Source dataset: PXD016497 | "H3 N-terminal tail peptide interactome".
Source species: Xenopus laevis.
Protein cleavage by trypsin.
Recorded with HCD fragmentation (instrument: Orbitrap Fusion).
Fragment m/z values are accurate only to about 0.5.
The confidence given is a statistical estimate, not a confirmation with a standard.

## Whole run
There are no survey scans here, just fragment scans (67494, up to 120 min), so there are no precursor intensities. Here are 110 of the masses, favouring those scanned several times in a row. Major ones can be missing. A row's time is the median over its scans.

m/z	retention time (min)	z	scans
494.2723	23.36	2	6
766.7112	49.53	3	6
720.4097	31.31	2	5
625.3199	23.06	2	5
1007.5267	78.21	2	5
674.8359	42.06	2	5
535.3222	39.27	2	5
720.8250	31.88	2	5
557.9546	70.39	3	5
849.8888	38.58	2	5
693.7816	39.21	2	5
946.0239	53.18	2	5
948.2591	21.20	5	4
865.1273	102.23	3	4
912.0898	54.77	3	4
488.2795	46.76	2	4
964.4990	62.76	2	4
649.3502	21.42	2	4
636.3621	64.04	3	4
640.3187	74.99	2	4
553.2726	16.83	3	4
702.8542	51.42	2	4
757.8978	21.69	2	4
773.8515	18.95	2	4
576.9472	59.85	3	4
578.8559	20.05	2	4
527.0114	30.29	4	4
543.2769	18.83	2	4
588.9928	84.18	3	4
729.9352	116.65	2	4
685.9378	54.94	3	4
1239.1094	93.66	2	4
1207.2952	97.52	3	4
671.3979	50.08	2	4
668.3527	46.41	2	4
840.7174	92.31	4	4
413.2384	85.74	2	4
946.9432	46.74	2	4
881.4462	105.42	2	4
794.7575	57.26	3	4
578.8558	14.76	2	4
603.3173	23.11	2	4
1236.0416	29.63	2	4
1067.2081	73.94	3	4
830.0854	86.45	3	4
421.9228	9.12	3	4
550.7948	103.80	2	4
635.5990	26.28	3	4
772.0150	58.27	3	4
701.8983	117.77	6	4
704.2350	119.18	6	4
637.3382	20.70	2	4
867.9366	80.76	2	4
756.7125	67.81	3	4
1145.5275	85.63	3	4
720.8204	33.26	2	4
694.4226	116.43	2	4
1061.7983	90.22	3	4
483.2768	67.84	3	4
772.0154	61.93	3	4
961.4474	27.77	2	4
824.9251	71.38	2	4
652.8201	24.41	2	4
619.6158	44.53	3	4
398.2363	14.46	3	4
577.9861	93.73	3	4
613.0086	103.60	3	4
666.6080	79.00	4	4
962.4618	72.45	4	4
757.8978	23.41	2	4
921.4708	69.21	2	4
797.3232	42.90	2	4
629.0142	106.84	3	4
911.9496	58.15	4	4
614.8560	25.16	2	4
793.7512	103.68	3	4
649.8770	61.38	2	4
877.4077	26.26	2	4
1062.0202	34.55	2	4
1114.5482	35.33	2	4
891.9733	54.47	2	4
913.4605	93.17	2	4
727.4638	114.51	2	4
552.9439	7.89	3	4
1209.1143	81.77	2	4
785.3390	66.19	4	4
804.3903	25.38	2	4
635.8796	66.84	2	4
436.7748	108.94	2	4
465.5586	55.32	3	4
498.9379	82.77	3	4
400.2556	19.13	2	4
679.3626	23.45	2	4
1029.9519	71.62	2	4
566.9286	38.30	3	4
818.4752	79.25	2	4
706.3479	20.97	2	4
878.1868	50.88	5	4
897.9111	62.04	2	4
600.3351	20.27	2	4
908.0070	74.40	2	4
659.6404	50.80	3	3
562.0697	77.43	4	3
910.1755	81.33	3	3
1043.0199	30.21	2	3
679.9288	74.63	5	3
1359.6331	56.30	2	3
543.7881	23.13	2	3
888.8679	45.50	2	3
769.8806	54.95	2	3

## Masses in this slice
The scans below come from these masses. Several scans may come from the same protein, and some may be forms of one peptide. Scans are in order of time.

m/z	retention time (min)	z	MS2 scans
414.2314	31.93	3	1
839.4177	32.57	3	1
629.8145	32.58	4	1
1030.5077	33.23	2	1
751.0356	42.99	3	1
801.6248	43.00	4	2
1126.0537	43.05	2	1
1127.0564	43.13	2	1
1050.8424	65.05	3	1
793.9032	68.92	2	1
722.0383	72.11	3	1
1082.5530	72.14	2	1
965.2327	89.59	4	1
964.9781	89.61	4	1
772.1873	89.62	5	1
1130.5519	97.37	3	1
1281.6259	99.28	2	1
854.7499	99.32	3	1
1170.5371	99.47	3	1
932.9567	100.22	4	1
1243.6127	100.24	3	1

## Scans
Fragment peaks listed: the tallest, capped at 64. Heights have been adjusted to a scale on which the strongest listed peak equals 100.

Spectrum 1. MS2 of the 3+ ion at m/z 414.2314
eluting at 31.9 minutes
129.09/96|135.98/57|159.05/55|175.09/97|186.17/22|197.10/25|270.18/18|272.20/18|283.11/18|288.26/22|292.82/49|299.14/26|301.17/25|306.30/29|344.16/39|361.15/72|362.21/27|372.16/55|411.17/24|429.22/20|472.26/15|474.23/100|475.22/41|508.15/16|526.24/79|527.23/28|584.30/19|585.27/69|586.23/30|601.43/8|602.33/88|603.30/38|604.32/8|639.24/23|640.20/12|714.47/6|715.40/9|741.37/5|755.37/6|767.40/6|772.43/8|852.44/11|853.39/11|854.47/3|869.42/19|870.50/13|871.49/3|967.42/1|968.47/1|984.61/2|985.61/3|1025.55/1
Peptide: AGKDPGLQIWR
Match confidence: secure
Source protein: Gelsolin (gsn.L, A0A8J1LI29)
Ions assigned: 474.23: y3 | 175.09: y1 | 129.09: b2 or b3++ | 602.33: y4 | 526.24: b6 | 361.15: y2 | 585.27: y10++ | 372.16: b4 | 159.05: Imm-W | 475.22: y3 iso1 | 344.16: y2-NH3 or a4 | 603.30: y4 iso1 | 527.23: b6 iso1 | 639.24: b7 | 584.30: y4-H2O | 869.42: y7 | 870.50: y7 iso1 | 640.20: b7 iso1 | 852.44: y7-NH3 or a9 | 715.40: y5 | 772.43: y6 | 755.37: y6-NH3 | 767.40: b8 | 984.61: y8

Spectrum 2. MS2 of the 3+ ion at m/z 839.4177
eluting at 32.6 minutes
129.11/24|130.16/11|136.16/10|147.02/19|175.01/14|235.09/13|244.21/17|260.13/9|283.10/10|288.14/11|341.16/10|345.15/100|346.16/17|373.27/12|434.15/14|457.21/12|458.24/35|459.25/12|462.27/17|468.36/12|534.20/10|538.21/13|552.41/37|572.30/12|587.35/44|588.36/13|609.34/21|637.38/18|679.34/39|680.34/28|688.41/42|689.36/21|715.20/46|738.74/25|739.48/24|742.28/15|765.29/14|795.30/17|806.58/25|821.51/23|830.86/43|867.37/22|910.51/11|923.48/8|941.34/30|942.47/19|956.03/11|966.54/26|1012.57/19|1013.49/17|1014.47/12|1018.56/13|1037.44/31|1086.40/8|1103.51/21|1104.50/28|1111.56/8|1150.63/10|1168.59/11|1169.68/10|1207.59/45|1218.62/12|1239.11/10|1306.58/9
Peptide: NWRDKETTEGMGVAYVPNHIAK
Match confidence: probable
Source protein: Gelsolin (gsn.L, A0A8J1LI29)
Ions assigned: 679.34: y6 | 941.34: y8 | 129.11: y1-H2O | 739.48: y20+++ | 609.34: b10++ | 942.47: y8 iso1 | 1012.57: y9 | 147.02: y1 | 434.15: y12+++ | 572.30: b4 | 468.36: y4 | 457.21: b3 | 910.51: b16-H2O++ | 1168.59: y11 | 283.10: b2-H2O | 1169.68: y11 iso1 | 136.16: Imm-Y | 923.48: y8-H2O | 1111.56: y10

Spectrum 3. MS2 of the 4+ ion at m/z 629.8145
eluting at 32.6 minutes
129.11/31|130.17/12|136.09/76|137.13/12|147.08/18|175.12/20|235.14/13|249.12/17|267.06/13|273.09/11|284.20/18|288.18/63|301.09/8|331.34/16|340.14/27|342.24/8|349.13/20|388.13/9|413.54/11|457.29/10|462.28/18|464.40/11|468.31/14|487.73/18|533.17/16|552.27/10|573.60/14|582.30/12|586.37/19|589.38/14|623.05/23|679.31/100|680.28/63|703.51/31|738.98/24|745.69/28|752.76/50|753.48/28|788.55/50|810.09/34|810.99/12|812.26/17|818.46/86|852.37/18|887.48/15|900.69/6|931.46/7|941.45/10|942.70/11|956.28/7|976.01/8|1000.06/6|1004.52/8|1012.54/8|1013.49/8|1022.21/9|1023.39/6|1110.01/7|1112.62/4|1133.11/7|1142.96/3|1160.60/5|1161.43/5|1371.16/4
The same neutral mass as scan 2, at another charge and at about the same time. Shared peaks include scan 2's b3, y1, y4, y6, y8 and y9.
Peptide: NWRDKETTEGMGVAYVPNHIAK
Match confidence: secure
Source protein: Gelsolin (gsn.L, A0A8J1LI29)
Ions assigned: 679.31: y6 | 136.09: Imm-Y | 788.55: b14++ | 752.76: b13++ | 129.11: y1-H2O | 703.51: b12++ | 340.14: y6++ | 284.20: b2-NH3 | 147.08: y1 | 331.34: y3 | 468.31: y4 | 582.30: y5 | 273.09: a2 | 457.29: b3 | 941.45: y8 | 301.09: b2 | 1013.49: b8-H2O | 1012.54: y9 | 1160.60: b9

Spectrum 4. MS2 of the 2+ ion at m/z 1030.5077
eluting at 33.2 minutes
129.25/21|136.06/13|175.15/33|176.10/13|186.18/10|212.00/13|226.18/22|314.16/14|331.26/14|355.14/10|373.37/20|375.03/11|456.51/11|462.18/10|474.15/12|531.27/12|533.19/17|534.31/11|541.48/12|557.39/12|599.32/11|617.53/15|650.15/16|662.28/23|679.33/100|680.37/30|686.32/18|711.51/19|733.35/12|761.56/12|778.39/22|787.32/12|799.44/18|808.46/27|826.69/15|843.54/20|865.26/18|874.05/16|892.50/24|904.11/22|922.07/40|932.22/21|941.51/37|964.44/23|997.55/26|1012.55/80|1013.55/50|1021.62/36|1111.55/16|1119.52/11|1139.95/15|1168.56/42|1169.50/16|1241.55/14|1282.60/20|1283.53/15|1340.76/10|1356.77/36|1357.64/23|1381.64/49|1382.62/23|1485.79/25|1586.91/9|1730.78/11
Compared with scan 3, the neutral mass is about 456.23 Da lighter. Recurring here: that scan's y3, y6, y8 and y9.
Peptide: DKETTEGMGVAYVPNHIAK
Match confidence: secure
Source protein: Gelsolin (gsn.L, A0A8J1LI29)
Ions assigned: 679.33: y6 | 1012.55: y9 | 1013.55: y9 iso1 | 1381.64: b13 | 1168.56: y11 | 922.07: b17++ | 941.51: y8 | 1356.77: y13 | 1021.62: parent-H2O++ | 680.37: y6 iso1 | 1485.79: y14 | 892.50: b8 | 1357.64: y13 iso1 | 662.28: y6-NH3 | 1382.62: b13 iso1 | 778.39: y7 | 226.18: b2-H2O | 1282.60: b12 | 686.32: b6-H2O | 1169.50: y11 iso1 | 1111.55: y10 | 1283.53: b12 iso1 | 331.26: y3 | 314.16: y3-NH3 | 136.06: Imm-Y | 474.15: b4 | 557.39: b5-H2O | 733.35: a7 | 1119.52: b11 | 355.14: b3-H2O | 1586.91: y15

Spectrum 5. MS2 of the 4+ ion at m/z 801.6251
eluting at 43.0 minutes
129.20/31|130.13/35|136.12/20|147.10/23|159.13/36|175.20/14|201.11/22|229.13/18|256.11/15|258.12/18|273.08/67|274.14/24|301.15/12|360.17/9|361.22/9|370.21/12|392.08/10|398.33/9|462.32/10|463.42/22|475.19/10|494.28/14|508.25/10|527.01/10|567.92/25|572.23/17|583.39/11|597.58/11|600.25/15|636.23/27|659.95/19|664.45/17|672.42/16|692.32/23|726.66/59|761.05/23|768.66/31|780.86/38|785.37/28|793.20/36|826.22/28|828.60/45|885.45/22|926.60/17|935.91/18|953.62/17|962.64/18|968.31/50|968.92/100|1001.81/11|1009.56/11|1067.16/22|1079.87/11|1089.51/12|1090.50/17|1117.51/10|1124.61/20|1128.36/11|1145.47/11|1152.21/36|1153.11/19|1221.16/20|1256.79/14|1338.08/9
Peptide: NWPMYAHGNPEHLAGSGFFYTGHRDNVK as its M+1 isotope
Match confidence: probable
Lower-ranked matches: NWPMYAHGNPEHLAGSGFFYTGHRDN[Deamidated]VK (outside chance)
A deamidated peptide is hard to tell from a heavier isotope of the unmodified one.
Source protein: Baculoviral IAP repeat-containing protein 7-A (birc7-a, Q8JHV9)
Ions assigned (top candidate): 273.08: a2 | 968.31: y26+++ | 828.60: y15++ | 159.13: Imm-W | 793.20: y14++ | 1152.21: y21++ | 130.13: y1-NH3 | 129.20: y1-H2O | 768.66: y6 or y21+++ | 636.23: y17+++ | 692.32: b5 | 147.10: y1 | 136.12: Imm-Y | 935.91: y25+++ | 953.62: y17++ | 926.60: y8 | 1089.51: y9 | 301.15: b2 | 370.21: a3 | 475.19: y4 | 398.33: b3 | 360.17: y3 | 1338.08: y24++

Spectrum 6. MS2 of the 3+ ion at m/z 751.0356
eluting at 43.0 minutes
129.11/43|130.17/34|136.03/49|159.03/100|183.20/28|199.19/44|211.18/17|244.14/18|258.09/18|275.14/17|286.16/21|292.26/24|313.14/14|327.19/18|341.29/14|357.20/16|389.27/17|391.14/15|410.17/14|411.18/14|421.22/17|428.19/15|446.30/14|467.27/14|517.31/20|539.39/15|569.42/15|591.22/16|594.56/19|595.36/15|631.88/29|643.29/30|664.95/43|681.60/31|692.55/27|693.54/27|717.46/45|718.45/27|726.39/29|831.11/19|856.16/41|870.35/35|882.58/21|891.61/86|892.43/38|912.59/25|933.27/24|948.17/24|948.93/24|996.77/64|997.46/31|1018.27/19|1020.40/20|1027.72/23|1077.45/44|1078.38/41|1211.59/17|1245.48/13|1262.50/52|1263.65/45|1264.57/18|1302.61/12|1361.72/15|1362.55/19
Peptide: TPSAAYLWVGQGSTDAEKNGAK
Match confidence: secure
Source protein: Gelsolin (gsn.L, A0A8J1LI29)
Ions assigned: 159.03: Imm-W | 1262.50: y13 | 136.03: Imm-Y | 717.46: y7 | 1263.65: y13 iso1 | 1077.45: y11 | 199.19: b2 | 129.11: y1-H2O | 681.60: y14++ | 631.88: y13++ | 718.45: y7 iso1 | 912.59: y17++ | 933.27: y9 | 948.17: y18++ | 286.16: b3 | 1020.40: y10 | 517.31: y5 | 831.11: y16++ | 258.09: a3 or y3-NH3 | 275.14: y3 | 389.27: y4 | 357.20: b4 | 591.22: b6 | 539.39: y11++ | 1361.72: y14 | 428.19: b5 | 410.17: b5-H2O | 467.27: y9++

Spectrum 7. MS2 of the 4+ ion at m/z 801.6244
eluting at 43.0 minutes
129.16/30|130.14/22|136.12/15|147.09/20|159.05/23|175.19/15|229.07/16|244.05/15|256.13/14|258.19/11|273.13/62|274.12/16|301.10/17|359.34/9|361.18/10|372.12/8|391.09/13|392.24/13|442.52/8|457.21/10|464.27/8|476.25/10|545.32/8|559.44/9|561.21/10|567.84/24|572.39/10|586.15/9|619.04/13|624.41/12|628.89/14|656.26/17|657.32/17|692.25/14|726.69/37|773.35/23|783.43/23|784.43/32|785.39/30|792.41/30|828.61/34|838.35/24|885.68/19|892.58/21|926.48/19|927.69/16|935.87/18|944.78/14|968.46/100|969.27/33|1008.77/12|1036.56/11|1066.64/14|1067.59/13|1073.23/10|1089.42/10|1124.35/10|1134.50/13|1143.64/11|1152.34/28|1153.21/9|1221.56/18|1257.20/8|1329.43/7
Peptide: NWPMYAHGNPEHLAGSGFFYTGHRDNVK as its M+1 isotope
Match confidence: probable
Source protein: Baculoviral IAP repeat-containing protein 7-A (birc7-a, Q8JHV9)
Ions assigned: 968.46: y26+++ | 273.13: a2 | 828.61: y15++ | 792.41: y14++ | 129.16: y1-H2O | 1152.34: y21++ | 838.35: b15++ | 159.05: Imm-W | 147.09: y1 | 926.48: y8 | 935.87: y25+++ | 301.10: b2 | 136.12: Imm-Y | 692.25: b5 | 1066.64: y19++ | 619.04: y10++ | 1089.42: y9 | 457.21: y4-H2O | 559.44: b15+++ | 545.32: y9++ | 1329.43: y24-NH3++

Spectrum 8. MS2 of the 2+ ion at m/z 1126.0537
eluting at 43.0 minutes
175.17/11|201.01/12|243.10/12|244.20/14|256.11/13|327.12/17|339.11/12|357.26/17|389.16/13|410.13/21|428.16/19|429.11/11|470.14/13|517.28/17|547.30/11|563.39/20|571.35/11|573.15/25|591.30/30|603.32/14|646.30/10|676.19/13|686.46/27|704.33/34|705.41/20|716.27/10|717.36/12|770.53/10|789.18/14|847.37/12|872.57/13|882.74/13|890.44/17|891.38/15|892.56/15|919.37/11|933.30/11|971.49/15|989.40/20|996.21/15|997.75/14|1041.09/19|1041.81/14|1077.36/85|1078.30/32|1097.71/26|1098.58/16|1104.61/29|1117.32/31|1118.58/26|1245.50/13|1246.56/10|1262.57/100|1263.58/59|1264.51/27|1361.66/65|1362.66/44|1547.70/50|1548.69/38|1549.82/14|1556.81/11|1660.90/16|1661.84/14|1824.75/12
The same neutral mass as scan 6, in a different charge state and at about the same time. The peaks in common include that scan's b6, y4, y5, y7, y9, y11, y13 and y14.
Peptide: TPSAAYLWVGQGSTDAEKNGAK
Match confidence: secure
Source protein: Gelsolin (gsn.L, A0A8J1LI29)
Ions assigned: 1262.57: y13 | 1077.36: y11 | 1361.66: y14 | 1263.58: y13 iso1 | 1547.70: y15 | 1362.66: y14 iso1 | 1548.69: y15 iso1 | 704.33: b7 | 1078.30: y11 iso1 | 1117.32: parent-H2O++ | 591.30: b6 | 686.46: b7-H2O | 573.15: b6-H2O | 410.13: b5-H2O | 989.40: b9 | 705.41: b7 iso1 | 428.16: b5 | 517.28: y5 | 357.26: b4 | 890.44: b8 | 1660.90: y16 | 971.49: b9-H2O | 1661.84: y16 iso1 | 603.32: y12++ | 389.16: y4 | 1245.50: y13-NH3 | 717.36: y7 | 339.11: b4-H2O | 201.01: y2-NH3 | 933.30: y9 | 646.30: y6 | 1246.56: y13-NH3 iso1

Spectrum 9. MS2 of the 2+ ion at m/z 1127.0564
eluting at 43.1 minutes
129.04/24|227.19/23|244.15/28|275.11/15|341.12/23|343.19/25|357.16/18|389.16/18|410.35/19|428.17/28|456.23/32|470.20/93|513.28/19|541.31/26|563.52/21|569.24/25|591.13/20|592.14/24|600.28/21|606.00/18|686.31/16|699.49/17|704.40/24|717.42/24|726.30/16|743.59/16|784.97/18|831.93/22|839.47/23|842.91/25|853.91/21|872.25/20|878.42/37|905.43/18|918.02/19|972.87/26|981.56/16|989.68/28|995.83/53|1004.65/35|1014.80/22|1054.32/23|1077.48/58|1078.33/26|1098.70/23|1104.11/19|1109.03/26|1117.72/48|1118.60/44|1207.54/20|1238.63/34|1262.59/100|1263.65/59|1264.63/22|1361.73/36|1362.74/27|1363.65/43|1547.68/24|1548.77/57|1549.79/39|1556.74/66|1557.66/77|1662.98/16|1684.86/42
Peptide: TPSAAYLWVGQGSTDAEKNGAK as its M+2 isotope
Match confidence: secure
Source protein: Gelsolin (gsn.L, A0A8J1LI29)
Ions assigned: 1262.59: y13 | 1263.65: y13 iso1 | 1077.48: y11 | 1361.73: y14 | 428.17: b5 | 1362.74: y14 iso1 | 1078.33: y11 iso1 | 717.42: y7 | 1547.68: y15 | 704.40: b7 | 591.13: b6 | 389.16: y4 | 357.16: b4 | 686.31: b7-H2O | 275.11: y3

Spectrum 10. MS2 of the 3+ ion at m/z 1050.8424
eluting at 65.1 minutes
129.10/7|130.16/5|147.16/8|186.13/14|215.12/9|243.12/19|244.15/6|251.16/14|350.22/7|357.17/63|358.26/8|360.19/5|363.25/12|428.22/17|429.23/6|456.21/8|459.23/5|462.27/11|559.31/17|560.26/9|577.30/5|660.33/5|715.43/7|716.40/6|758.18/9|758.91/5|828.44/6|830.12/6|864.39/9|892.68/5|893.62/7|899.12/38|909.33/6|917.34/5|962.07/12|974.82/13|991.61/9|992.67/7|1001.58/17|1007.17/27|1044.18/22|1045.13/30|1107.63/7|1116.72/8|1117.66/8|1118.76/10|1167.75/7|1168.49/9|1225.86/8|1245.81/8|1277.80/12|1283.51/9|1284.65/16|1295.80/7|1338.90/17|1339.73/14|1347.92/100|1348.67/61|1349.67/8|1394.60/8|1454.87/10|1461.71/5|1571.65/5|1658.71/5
Peptide: IENVPFDVTVLHQSPAMAAQHGMVDNGSGK as its M+1 isotope
Match confidence: uncertain
Lower-ranked matches: IENVPFDVTVLHQSPAMAAQ[Deamidated]HGMVDNGSGK (uncertain)
A deamidated peptide is hard to tell from a heavier isotope of the unmodified one.
Source protein: Gelsolin (gsn.L, A0A8J1LI29)
Ions assigned (top candidate): 1347.92: y26++ | 357.17: b3 | 899.12: y26+++ | 243.12: b2 | 1001.58: y10 | 1338.90: y26-H2O++ | 559.31: y6-H2O | 428.22: a4 | 186.13: y2-H2O | 962.07: y19++ | 462.27: y5 | 1118.76: y22++ | 864.39: y9 | 1168.49: y23++ | 215.12: a2 | 358.26: b3 iso1 | 456.21: b4 | 147.16: y1 | 1225.86: y24++ | 893.62: y18++ | 129.10: y1-H2O | 577.30: y6

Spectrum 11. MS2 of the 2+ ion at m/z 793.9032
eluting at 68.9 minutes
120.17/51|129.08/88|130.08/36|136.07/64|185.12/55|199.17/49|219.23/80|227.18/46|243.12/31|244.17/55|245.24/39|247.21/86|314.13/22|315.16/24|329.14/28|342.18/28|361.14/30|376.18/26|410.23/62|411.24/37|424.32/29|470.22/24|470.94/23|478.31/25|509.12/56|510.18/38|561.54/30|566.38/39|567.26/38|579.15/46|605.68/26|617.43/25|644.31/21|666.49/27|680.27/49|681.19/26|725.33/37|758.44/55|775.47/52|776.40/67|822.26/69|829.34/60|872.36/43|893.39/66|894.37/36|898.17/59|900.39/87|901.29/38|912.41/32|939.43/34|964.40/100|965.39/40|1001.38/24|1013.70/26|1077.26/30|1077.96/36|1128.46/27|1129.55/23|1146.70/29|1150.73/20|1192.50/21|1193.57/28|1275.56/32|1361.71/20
Peptide: HCPIC[Trioxidation]RAAIRGSVR
Match confidence: outside chance
Lower-ranked matches: HC[Trioxidation]PICRAAIRGSVR (outside chance)
Positional isomers that this scan does not fully resolve.
Source protein: Baculoviral IAP repeat-containing protein 7-A (birc7-a, Q8JHV9) (or a close relative), if the peptide is right
Ions assigned (top candidate): 900.39: b8 | 829.34: b7 | 758.44: y7 | 901.29: b8 iso1 | 725.33: y13++ | 361.14: y3

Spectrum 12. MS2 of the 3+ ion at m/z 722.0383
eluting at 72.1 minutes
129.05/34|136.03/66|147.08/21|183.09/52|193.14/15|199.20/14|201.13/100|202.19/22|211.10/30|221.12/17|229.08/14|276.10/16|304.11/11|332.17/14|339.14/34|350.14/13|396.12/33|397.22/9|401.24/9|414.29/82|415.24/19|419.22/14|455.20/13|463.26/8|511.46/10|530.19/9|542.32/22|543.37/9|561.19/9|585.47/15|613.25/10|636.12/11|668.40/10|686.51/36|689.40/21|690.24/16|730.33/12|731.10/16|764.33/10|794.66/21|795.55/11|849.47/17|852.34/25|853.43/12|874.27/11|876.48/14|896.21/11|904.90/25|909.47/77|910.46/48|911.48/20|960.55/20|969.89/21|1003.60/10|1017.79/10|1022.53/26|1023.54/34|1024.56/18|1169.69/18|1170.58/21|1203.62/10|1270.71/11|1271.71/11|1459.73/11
Peptide: EVQGYESTTFLGYFKPGIK
Match confidence: secure
Source protein: Gelsolin (gsn.L, A0A8J1LI29)
Ions assigned: 201.13: a2 | 414.29: y4 | 909.47: y8 | 136.03: Imm-Y | 910.46: y8 iso1 | 686.51: y12++ | 339.14: b3-H2O | 129.05: y1-H2O | 396.12: b4-H2O | 211.10: b2-H2O | 1022.53: y9 | 904.90: y16++ | 852.34: y7 | 542.32: y5 | 147.08: y1 | 689.40: y6 | 794.66: y14++ | 415.24: y4 iso1 | 1169.69: y10 | 585.47: y10++ | 229.08: b2 | 455.20: y8++ | 853.43: y7 iso1 | 730.33: y13++ | 636.12: y11++ | 1270.71: y11 | 1271.71: y11 iso1 | 543.37: y5 iso1 | 530.19: y14+++

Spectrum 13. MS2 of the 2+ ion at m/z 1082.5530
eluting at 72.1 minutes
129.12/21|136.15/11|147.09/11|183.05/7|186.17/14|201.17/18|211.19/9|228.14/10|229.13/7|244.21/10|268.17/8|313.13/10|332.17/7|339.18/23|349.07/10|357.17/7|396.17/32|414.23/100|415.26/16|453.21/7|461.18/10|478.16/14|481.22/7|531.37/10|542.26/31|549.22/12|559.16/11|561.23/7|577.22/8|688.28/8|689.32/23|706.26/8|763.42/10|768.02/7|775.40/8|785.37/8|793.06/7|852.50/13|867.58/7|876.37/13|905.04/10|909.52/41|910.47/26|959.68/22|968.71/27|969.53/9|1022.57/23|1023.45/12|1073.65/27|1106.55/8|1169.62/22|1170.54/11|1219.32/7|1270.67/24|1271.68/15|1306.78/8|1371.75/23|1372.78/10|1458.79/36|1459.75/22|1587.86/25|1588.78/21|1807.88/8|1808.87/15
The same neutral mass as scan 12, in a different charge state and at about the same time. Shared peaks include that scan's y1, y4, y5, y7, y8, y9, y10 and y11.
Peptide: EVQGYESTTFLGYFKPGIK
Match confidence: secure
Source protein: Gelsolin (gsn.L, A0A8J1LI29)
Ions assigned: 414.23: y4 | 909.52: y8 | 1458.79: y13 | 396.17: b4-H2O or y4-H2O | 542.26: y5 | 1073.65: parent-H2O++ | 968.71: y17++ | 910.47: y8 iso1 | 1587.86: y14 | 1270.67: y11 | 1371.75: y12 | 339.18: b3-H2O | 689.32: y6 or b6-NH3 | 1022.57: y9 | 1169.62: y10 | 1459.75: y13 iso1 | 959.68: y17-H2O++ | 129.12: y1-H2O | 1588.78: y14 iso1 | 201.17: a2 | 415.26: y4 iso1 | 1271.68: y11 iso1 | 852.50: y7 | 876.37: b8-H2O | 549.22: a5 | 1023.45: y9 iso1 | 1170.54: y10 iso1 | 559.16: b5-H2O | 136.15: Imm-Y | 147.09: y1 | 1372.78: y12 iso1 | 211.19: b2-H2O | 688.28: b6-H2O | 577.22: b5 | 706.26: b6 | 785.37: y14-H2O++ | 1807.88: y16 | 775.40: b7-H2O | 357.17: b3 | 229.13: b2

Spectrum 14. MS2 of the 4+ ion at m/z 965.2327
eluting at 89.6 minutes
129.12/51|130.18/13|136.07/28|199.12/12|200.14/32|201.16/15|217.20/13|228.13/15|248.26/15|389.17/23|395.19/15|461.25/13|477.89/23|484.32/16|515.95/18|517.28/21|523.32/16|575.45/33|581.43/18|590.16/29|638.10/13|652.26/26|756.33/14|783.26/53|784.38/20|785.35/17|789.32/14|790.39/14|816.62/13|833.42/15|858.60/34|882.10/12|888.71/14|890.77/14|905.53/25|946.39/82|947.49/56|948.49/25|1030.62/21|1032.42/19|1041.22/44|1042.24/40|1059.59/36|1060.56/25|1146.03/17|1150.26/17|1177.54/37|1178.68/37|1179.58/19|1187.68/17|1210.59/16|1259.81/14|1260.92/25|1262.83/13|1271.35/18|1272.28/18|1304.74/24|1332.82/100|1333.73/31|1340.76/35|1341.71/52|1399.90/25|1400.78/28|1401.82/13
Peptide: KFLKPNGNMFPTIGDVHLAPFTDEQLYMEQFTK as its M+1 isotope
Match confidence: secure
Source protein: Histone-arginine methyltransferase CARM1 (carm1, Q5XK84)
Ions assigned: 946.39: y7 | 947.49: y7 iso1 | 783.26: y6 | 129.12: y1-H2O | 1041.22: b19++ | 1177.54: b10 | 1059.59: y8 | 1340.76: y23++ | 136.07: Imm-Y | 652.26: y5 | 1060.56: y8 iso1 | 1399.90: b25++ | 389.17: b3 | 517.28: b4 | 1030.62: b9 | 784.38: y6 iso1 | 515.95: b9++ | 1271.35: b23++ | 523.32: y4 | 395.19: y3 | 890.77: b24+++

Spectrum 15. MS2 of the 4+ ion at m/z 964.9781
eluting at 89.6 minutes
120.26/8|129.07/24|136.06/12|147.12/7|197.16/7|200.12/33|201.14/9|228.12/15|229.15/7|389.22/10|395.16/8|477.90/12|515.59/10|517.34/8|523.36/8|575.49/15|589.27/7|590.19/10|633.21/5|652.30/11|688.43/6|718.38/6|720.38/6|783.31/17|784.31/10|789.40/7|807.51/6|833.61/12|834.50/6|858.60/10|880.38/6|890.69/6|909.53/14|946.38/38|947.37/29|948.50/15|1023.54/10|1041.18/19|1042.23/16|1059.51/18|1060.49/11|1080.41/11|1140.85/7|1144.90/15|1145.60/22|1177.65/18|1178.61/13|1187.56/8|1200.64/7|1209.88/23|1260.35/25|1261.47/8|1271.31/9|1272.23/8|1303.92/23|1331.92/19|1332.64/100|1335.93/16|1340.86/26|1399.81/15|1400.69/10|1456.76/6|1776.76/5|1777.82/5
Peptide: KFLKPNGNMFPTIGDVHLAPFTDEQLYMEQFTK
Match confidence: secure
Source protein: Histone-arginine methyltransferase CARM1 (carm1, Q5XK84)
Ions assigned: 946.38: y7 | 947.37: y7 iso1 | 1340.86: y23++ | 129.07: y1-H2O | 1041.18: b19++ | 1177.65: b10 | 1059.51: y8 | 783.31: y6 | 1335.93: b24++ | 1399.81: b25++ | 1178.61: b10 iso1 | 136.06: Imm-Y | 1060.49: y8 iso1 | 652.30: y5 | 784.31: y6 iso1 | 389.22: b3 | 1271.31: b23++ | 1187.56: y9 | 517.34: b4 | 395.16: y3 | 120.26: Imm-F | 523.36: y4 | 147.12: y1 | 589.27: b10++ | 688.43: b12++ | 880.38: b16++ | 633.21: b17+++ | 1776.76: y14 | 1777.82: y14 iso1

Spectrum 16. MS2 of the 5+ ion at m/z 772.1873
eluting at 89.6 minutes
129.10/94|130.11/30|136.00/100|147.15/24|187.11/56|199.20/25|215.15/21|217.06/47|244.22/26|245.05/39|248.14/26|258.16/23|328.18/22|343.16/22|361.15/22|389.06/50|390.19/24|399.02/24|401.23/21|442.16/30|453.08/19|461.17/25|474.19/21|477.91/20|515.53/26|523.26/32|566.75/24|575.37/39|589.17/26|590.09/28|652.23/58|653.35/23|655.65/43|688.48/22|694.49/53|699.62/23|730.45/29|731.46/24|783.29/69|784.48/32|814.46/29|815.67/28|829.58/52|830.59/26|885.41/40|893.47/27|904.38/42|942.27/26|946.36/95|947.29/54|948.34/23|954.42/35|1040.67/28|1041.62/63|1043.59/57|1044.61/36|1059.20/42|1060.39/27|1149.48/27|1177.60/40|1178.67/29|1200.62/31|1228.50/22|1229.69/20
The same neutral mass as scan 15, in a different charge state and at about the same time. Recurring here: scan 15's b10, b10++, b12++, y1, y4, y5, y6 and y7.
Peptide: KFLKPNGNMFPTIGDVHLAPFTDEQLYMEQFTK
Match confidence: probable
Source protein: Histone-arginine methyltransferase CARM1 (carm1, Q5XK84)
Ions assigned: 136.00: Imm-Y | 946.36: y7 | 129.10: y1-H2O | 783.29: y6 | 652.23: y5 | 947.29: y7 iso1 | 694.49: b19+++ | 389.06: b3 | 1177.60: b10 | 784.48: y6 iso1 | 523.26: y4 | 1178.67: b10 iso1 | 589.17: b10++ | 248.14: y2 or a2 | 147.15: y1 | 653.35: y5 iso1 | 258.16: b2-H2O | 688.48: b12++ | 361.15: a3

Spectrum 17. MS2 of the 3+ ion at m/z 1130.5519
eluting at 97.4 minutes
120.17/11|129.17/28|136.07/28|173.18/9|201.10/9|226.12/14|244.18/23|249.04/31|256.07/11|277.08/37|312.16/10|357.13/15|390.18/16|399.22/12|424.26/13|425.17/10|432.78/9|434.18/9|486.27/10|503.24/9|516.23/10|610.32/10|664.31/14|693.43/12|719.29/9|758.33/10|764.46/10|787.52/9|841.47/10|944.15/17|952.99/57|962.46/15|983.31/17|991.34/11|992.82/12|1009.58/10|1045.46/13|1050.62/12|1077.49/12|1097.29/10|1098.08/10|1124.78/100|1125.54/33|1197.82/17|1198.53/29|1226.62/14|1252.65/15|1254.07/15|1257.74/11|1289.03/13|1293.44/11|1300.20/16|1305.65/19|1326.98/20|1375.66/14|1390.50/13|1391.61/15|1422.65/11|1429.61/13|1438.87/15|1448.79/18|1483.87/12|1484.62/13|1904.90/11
Peptide: IYFADQEQFPSVSDSELKDLDAQVTELSSK
Match confidence: probable
Source protein: Homologous-pairing protein 2 homolog (psmc3ip, Q63ZL2)
Ions assigned: 277.08: b2 | 249.04: a2 | 1198.53: y22++ | 136.07: Imm-Y | 1326.98: y24++ | 1305.65: y12 | 983.31: y18++ | 962.46: y9 | 664.31: y6 | 424.26: b3 | 1390.50: y25++ | 1077.49: y10 | 1483.87: y27++ | 120.17: Imm-F | 610.32: b5 | 434.18: y4

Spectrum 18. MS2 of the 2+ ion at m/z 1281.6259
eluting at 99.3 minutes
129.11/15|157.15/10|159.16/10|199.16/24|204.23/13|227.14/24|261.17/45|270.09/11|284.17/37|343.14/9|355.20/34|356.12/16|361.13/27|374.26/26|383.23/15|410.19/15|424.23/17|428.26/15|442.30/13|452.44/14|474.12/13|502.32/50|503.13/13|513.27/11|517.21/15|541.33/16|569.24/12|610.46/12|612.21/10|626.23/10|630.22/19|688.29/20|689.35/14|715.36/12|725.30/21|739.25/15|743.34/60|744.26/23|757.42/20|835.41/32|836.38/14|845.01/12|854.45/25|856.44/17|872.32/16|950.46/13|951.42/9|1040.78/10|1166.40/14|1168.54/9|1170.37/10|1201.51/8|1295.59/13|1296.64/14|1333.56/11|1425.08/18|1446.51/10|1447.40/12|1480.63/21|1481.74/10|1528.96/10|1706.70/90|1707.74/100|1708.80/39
Peptide: ILGVSASDIPEGQETDDFWGAIGGK
Match confidence: secure
Source protein: Gelsolin (gsn.L, A0A8J1LI29)
Ions assigned: 1707.74: y16 iso1 | 1706.70: y16 | 743.34: b8 | 502.32: y6 | 261.17: y3 | 284.17: b3 | 355.20: a4 | 835.41: y8 | 374.26: y4 | 227.14: b2 | 199.16: a2 | 744.26: b8 iso1 | 1480.63: y14 | 725.30: b8-H2O | 688.29: y7 | 856.44: b9 | 541.33: b6 | 129.11: y1-H2O | 428.26: y5-NH3 | 383.23: b4 | 1166.40: y11 | 836.38: y8 iso1 | 442.30: a5 | 503.13: y6 iso1 | 950.46: y9 | 204.23: y2 | 1295.59: y12 | 845.01: y16-H2O++ | 715.36: a8 | 610.46: b7-H2O | 513.27: a6 | 1481.74: y14 iso1 | 159.16: Imm-W | 951.42: y9 iso1 | 1168.54: y23++

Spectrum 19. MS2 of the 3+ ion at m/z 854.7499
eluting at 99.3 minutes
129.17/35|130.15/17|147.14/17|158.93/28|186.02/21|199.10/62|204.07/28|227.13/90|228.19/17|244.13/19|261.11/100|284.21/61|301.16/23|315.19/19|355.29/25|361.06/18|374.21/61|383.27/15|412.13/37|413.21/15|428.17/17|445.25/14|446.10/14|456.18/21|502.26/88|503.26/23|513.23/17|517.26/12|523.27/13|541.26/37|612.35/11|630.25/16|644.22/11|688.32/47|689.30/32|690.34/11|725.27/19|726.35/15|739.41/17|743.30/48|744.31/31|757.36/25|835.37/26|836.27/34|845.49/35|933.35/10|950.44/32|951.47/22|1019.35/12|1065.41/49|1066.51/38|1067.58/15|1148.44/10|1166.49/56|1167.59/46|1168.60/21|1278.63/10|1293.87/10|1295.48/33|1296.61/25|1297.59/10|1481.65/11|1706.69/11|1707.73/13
The same neutral mass as scan 18, in a different charge state and at about the same time. The peaks in common include scan 18's y4, y6, y7, y8, y9, y11, y12 and y16.
Peptide: ILGVSASDIPEGQETDDFWGAIGGK
Match confidence: secure
Source protein: Gelsolin (gsn.L, A0A8J1LI29)
Ions assigned: 261.11: y3 | 227.13: b2 | 502.26: y6 | 199.10: a2 | 284.21: b3 | 374.21: y4 | 1166.49: y11 | 1065.41: y10 | 743.30: b8 | 688.32: y7 | 1167.59: y11 iso1 | 1066.51: y10 iso1 | 541.26: b6 | 1295.48: y12 | 950.44: y9 | 204.07: y2 | 158.93: Imm-W | 835.37: y8 | 1296.61: y12 iso1 | 503.26: y6 iso1 | 951.47: y9 iso1 | 186.02: y2-H2O | 244.13: y3-NH3 | 725.27: b8-H2O | 147.14: y1 | 428.17: y5-NH3 | 383.27: b4 | 445.25: y5 | 523.27: b6-H2O | 1707.73: y16 iso1 | 1706.69: y16 | 933.35: y9-NH3 | 1148.44: y11-H2O

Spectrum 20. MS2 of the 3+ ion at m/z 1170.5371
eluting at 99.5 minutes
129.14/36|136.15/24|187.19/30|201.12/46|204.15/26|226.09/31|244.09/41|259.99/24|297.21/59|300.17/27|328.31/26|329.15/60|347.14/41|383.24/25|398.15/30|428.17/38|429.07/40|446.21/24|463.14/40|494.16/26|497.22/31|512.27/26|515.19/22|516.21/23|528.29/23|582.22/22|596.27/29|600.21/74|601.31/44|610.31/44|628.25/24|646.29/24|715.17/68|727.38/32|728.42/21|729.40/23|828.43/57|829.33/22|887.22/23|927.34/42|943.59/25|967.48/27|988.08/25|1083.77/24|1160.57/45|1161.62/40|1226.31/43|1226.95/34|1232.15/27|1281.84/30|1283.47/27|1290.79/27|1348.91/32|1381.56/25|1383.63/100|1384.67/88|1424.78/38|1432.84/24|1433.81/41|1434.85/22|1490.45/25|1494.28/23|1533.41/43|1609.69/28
Peptide: GAMSVSLVADQNPFTQAALNSDDCFVLDHGSDGK
Match confidence: probable
Source protein: Gelsolin (gsn.L, A0A8J1LI29)
Ions assigned: 600.21: y6 | 715.17: y7 | 329.15: b4-H2O | 828.43: y8 | 1226.31: y23++ | 927.34: y9 | 347.14: b4 | 463.14: y5 | 428.17: b5-H2O | 129.14: b2 or y1-H2O | 727.38: b8-H2O | 1283.47: b25-H2O++ or b25-NH3++ | 204.15: y2 | 1432.84: y27++ | 446.21: b5 | 628.25: b7-H2O | 259.99: b3 | 646.29: b7 | 515.19: b6-H2O | 829.33: y8 iso1 | 582.22: y6-H2O

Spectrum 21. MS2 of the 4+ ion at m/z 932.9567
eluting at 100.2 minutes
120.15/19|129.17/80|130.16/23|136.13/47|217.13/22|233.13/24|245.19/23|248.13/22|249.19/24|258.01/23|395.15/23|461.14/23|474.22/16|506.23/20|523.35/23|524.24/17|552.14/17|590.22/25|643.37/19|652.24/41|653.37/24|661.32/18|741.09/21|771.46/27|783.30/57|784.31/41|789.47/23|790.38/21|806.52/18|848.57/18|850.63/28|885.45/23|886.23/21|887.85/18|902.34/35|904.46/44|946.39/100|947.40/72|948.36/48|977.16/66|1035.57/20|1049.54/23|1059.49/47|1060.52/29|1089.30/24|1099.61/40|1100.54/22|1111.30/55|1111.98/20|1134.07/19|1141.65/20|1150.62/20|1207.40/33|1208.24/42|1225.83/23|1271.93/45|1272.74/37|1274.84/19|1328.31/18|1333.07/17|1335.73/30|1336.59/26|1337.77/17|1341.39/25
Against scan 15, the neutral mass is about 128.09 Da lighter. Recurring here: that scan's y3, y4, y5, y6, y7 and y8. Shifted by that mass, divided by the ion's charge: scan 15's b19++ to 977.16 (b18++ here), b23++ to 1207.40 (b22++ here), b24++ to 1271.93 (b23++ here), b25++ to 1335.73 (b24++ here).
Peptide: FLKPNGNMFPTIGDVHLAPFTDEQLYMEQFTK
Match confidence: probable
Source protein: Histone-arginine methyltransferase CARM1 (carm1, Q5XK84)
Ions assigned: 946.39: y7 | 947.40: y7 iso1 | 977.16: b18++ | 783.30: y6 | 1059.49: y8 | 136.13: Imm-Y | 1271.93: b23++ | 652.24: y5 | 902.34: b8 | 1207.40: b22++ | 1335.73: b24++ | 1060.52: y8 iso1 | 771.46: b7 or y19+++ | 233.13: a2 | 395.15: y3 | 1049.54: b9 or y17++ | 523.35: y4 | 248.13: y2 | 506.23: y4-NH3

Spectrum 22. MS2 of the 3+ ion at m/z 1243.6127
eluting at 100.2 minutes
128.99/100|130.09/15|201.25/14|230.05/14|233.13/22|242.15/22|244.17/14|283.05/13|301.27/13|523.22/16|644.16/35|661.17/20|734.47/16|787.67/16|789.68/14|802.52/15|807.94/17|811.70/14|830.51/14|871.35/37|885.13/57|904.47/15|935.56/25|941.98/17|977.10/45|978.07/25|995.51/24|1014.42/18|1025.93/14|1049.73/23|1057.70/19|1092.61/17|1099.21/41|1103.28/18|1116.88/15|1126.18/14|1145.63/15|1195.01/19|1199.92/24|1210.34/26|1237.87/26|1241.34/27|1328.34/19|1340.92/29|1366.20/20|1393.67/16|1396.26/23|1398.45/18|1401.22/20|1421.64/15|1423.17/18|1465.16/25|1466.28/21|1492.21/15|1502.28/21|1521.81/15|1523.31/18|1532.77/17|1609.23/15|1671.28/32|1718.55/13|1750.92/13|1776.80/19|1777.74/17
Compared with scan 15, the neutral mass is about 128.07 Da lighter. The peaks in common include scan 15's y4, y14 and y23++. Moved by the same mass, divided by the ion's charge: scan 15's b19++ to 977.10 (b18++ here).
Peptide: FLKPNGNMFPTIGDVHLAPFTDEQLYMEQFTK
Match confidence: probable
Source protein: Histone-arginine methyltransferase CARM1 (carm1, Q5XK84)
Ions assigned: 128.99: y1-H2O | 885.13: b16++ | 977.10: b18++ | 1099.21: y18++ or b20++ | 1671.28: y29++ | 1340.92: y23++ | 1237.87: parent-H2O+++ | 1049.73: y17++ | 233.13: a2 | 1776.80: y14 | 1195.01: b31+++ or y31+++ | 1777.74: y14 iso1 | 1532.77: y12 or b14 | 941.98: b17++ | 523.22: y4 | 1025.93: b19++ | 1750.92: b16-H2O

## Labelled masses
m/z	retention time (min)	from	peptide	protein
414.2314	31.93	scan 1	AGKDPGLQIWR	gsn.L
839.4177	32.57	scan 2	NWRDKETTEGMGVAYVPNHIAK	gsn.L
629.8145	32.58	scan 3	NWRDKETTEGMGVAYVPNHIAK	gsn.L
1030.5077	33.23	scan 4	DKETTEGMGVAYVPNHIAK	gsn.L
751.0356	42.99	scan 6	TPSAAYLWVGQGSTDAEKNGAK	gsn.L
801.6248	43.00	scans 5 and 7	NWPMYAHGNPEHLAGSGFFYTGHRDNVK as its M+1 isotope	birc7-a
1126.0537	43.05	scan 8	TPSAAYLWVGQGSTDAEKNGAK	gsn.L
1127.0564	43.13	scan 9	TPSAAYLWVGQGSTDAEKNGAK as its M+2 isotope	gsn.L
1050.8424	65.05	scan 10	IENVPFDVTVLHQSPAMAAQHGMVDNGSGK as its M+1 isotope (uncertain)	gsn.L
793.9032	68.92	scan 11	HCPIC[Trioxidation]RAAIRGSVR (only a guess)	birc7-a (or a close relative), if the peptide is right
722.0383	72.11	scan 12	EVQGYESTTFLGYFKPGIK	gsn.L
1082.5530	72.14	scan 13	EVQGYESTTFLGYFKPGIK	gsn.L
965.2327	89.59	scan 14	KFLKPNGNMFPTIGDVHLAPFTDEQLYMEQFTK as its M+1 isotope	carm1
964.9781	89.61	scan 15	KFLKPNGNMFPTIGDVHLAPFTDEQLYMEQFTK	carm1
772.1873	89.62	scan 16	KFLKPNGNMFPTIGDVHLAPFTDEQLYMEQFTK	carm1
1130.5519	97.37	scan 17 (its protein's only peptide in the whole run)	IYFADQEQFPSVSDSELKDLDAQVTELSSK	psmc3ip (rests on one peptide)
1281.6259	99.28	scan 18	ILGVSASDIPEGQETDDFWGAIGGK	gsn.L
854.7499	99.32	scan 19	ILGVSASDIPEGQETDDFWGAIGGK	gsn.L
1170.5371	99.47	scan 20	GAMSVSLVADQNPFTQAALNSDDCFVLDHGSDGK	gsn.L
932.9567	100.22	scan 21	FLKPNGNMFPTIGDVHLAPFTDEQLYMEQFTK	carm1
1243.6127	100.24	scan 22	FLKPNGNMFPTIGDVHLAPFTDEQLYMEQFTK	carm1

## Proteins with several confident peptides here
- Scans 1, 2, 3, 4, 6, 8, 9, 10, 12, 13, 18, 19 and 20: 8 peptides of Gelsolin (gsn.L, A0A8J1LI29). These scans cover residues 45-55, 131-149, 291-324, 378-429, 586-607 and 612-636 of its 769 residues.
- Scans 14, 15, 16, 21 and 22: 2 peptides of Histone-arginine methyltransferase CARM1 (carm1, Q5XK84). These scans cover residues 248-280 of its 602 residues.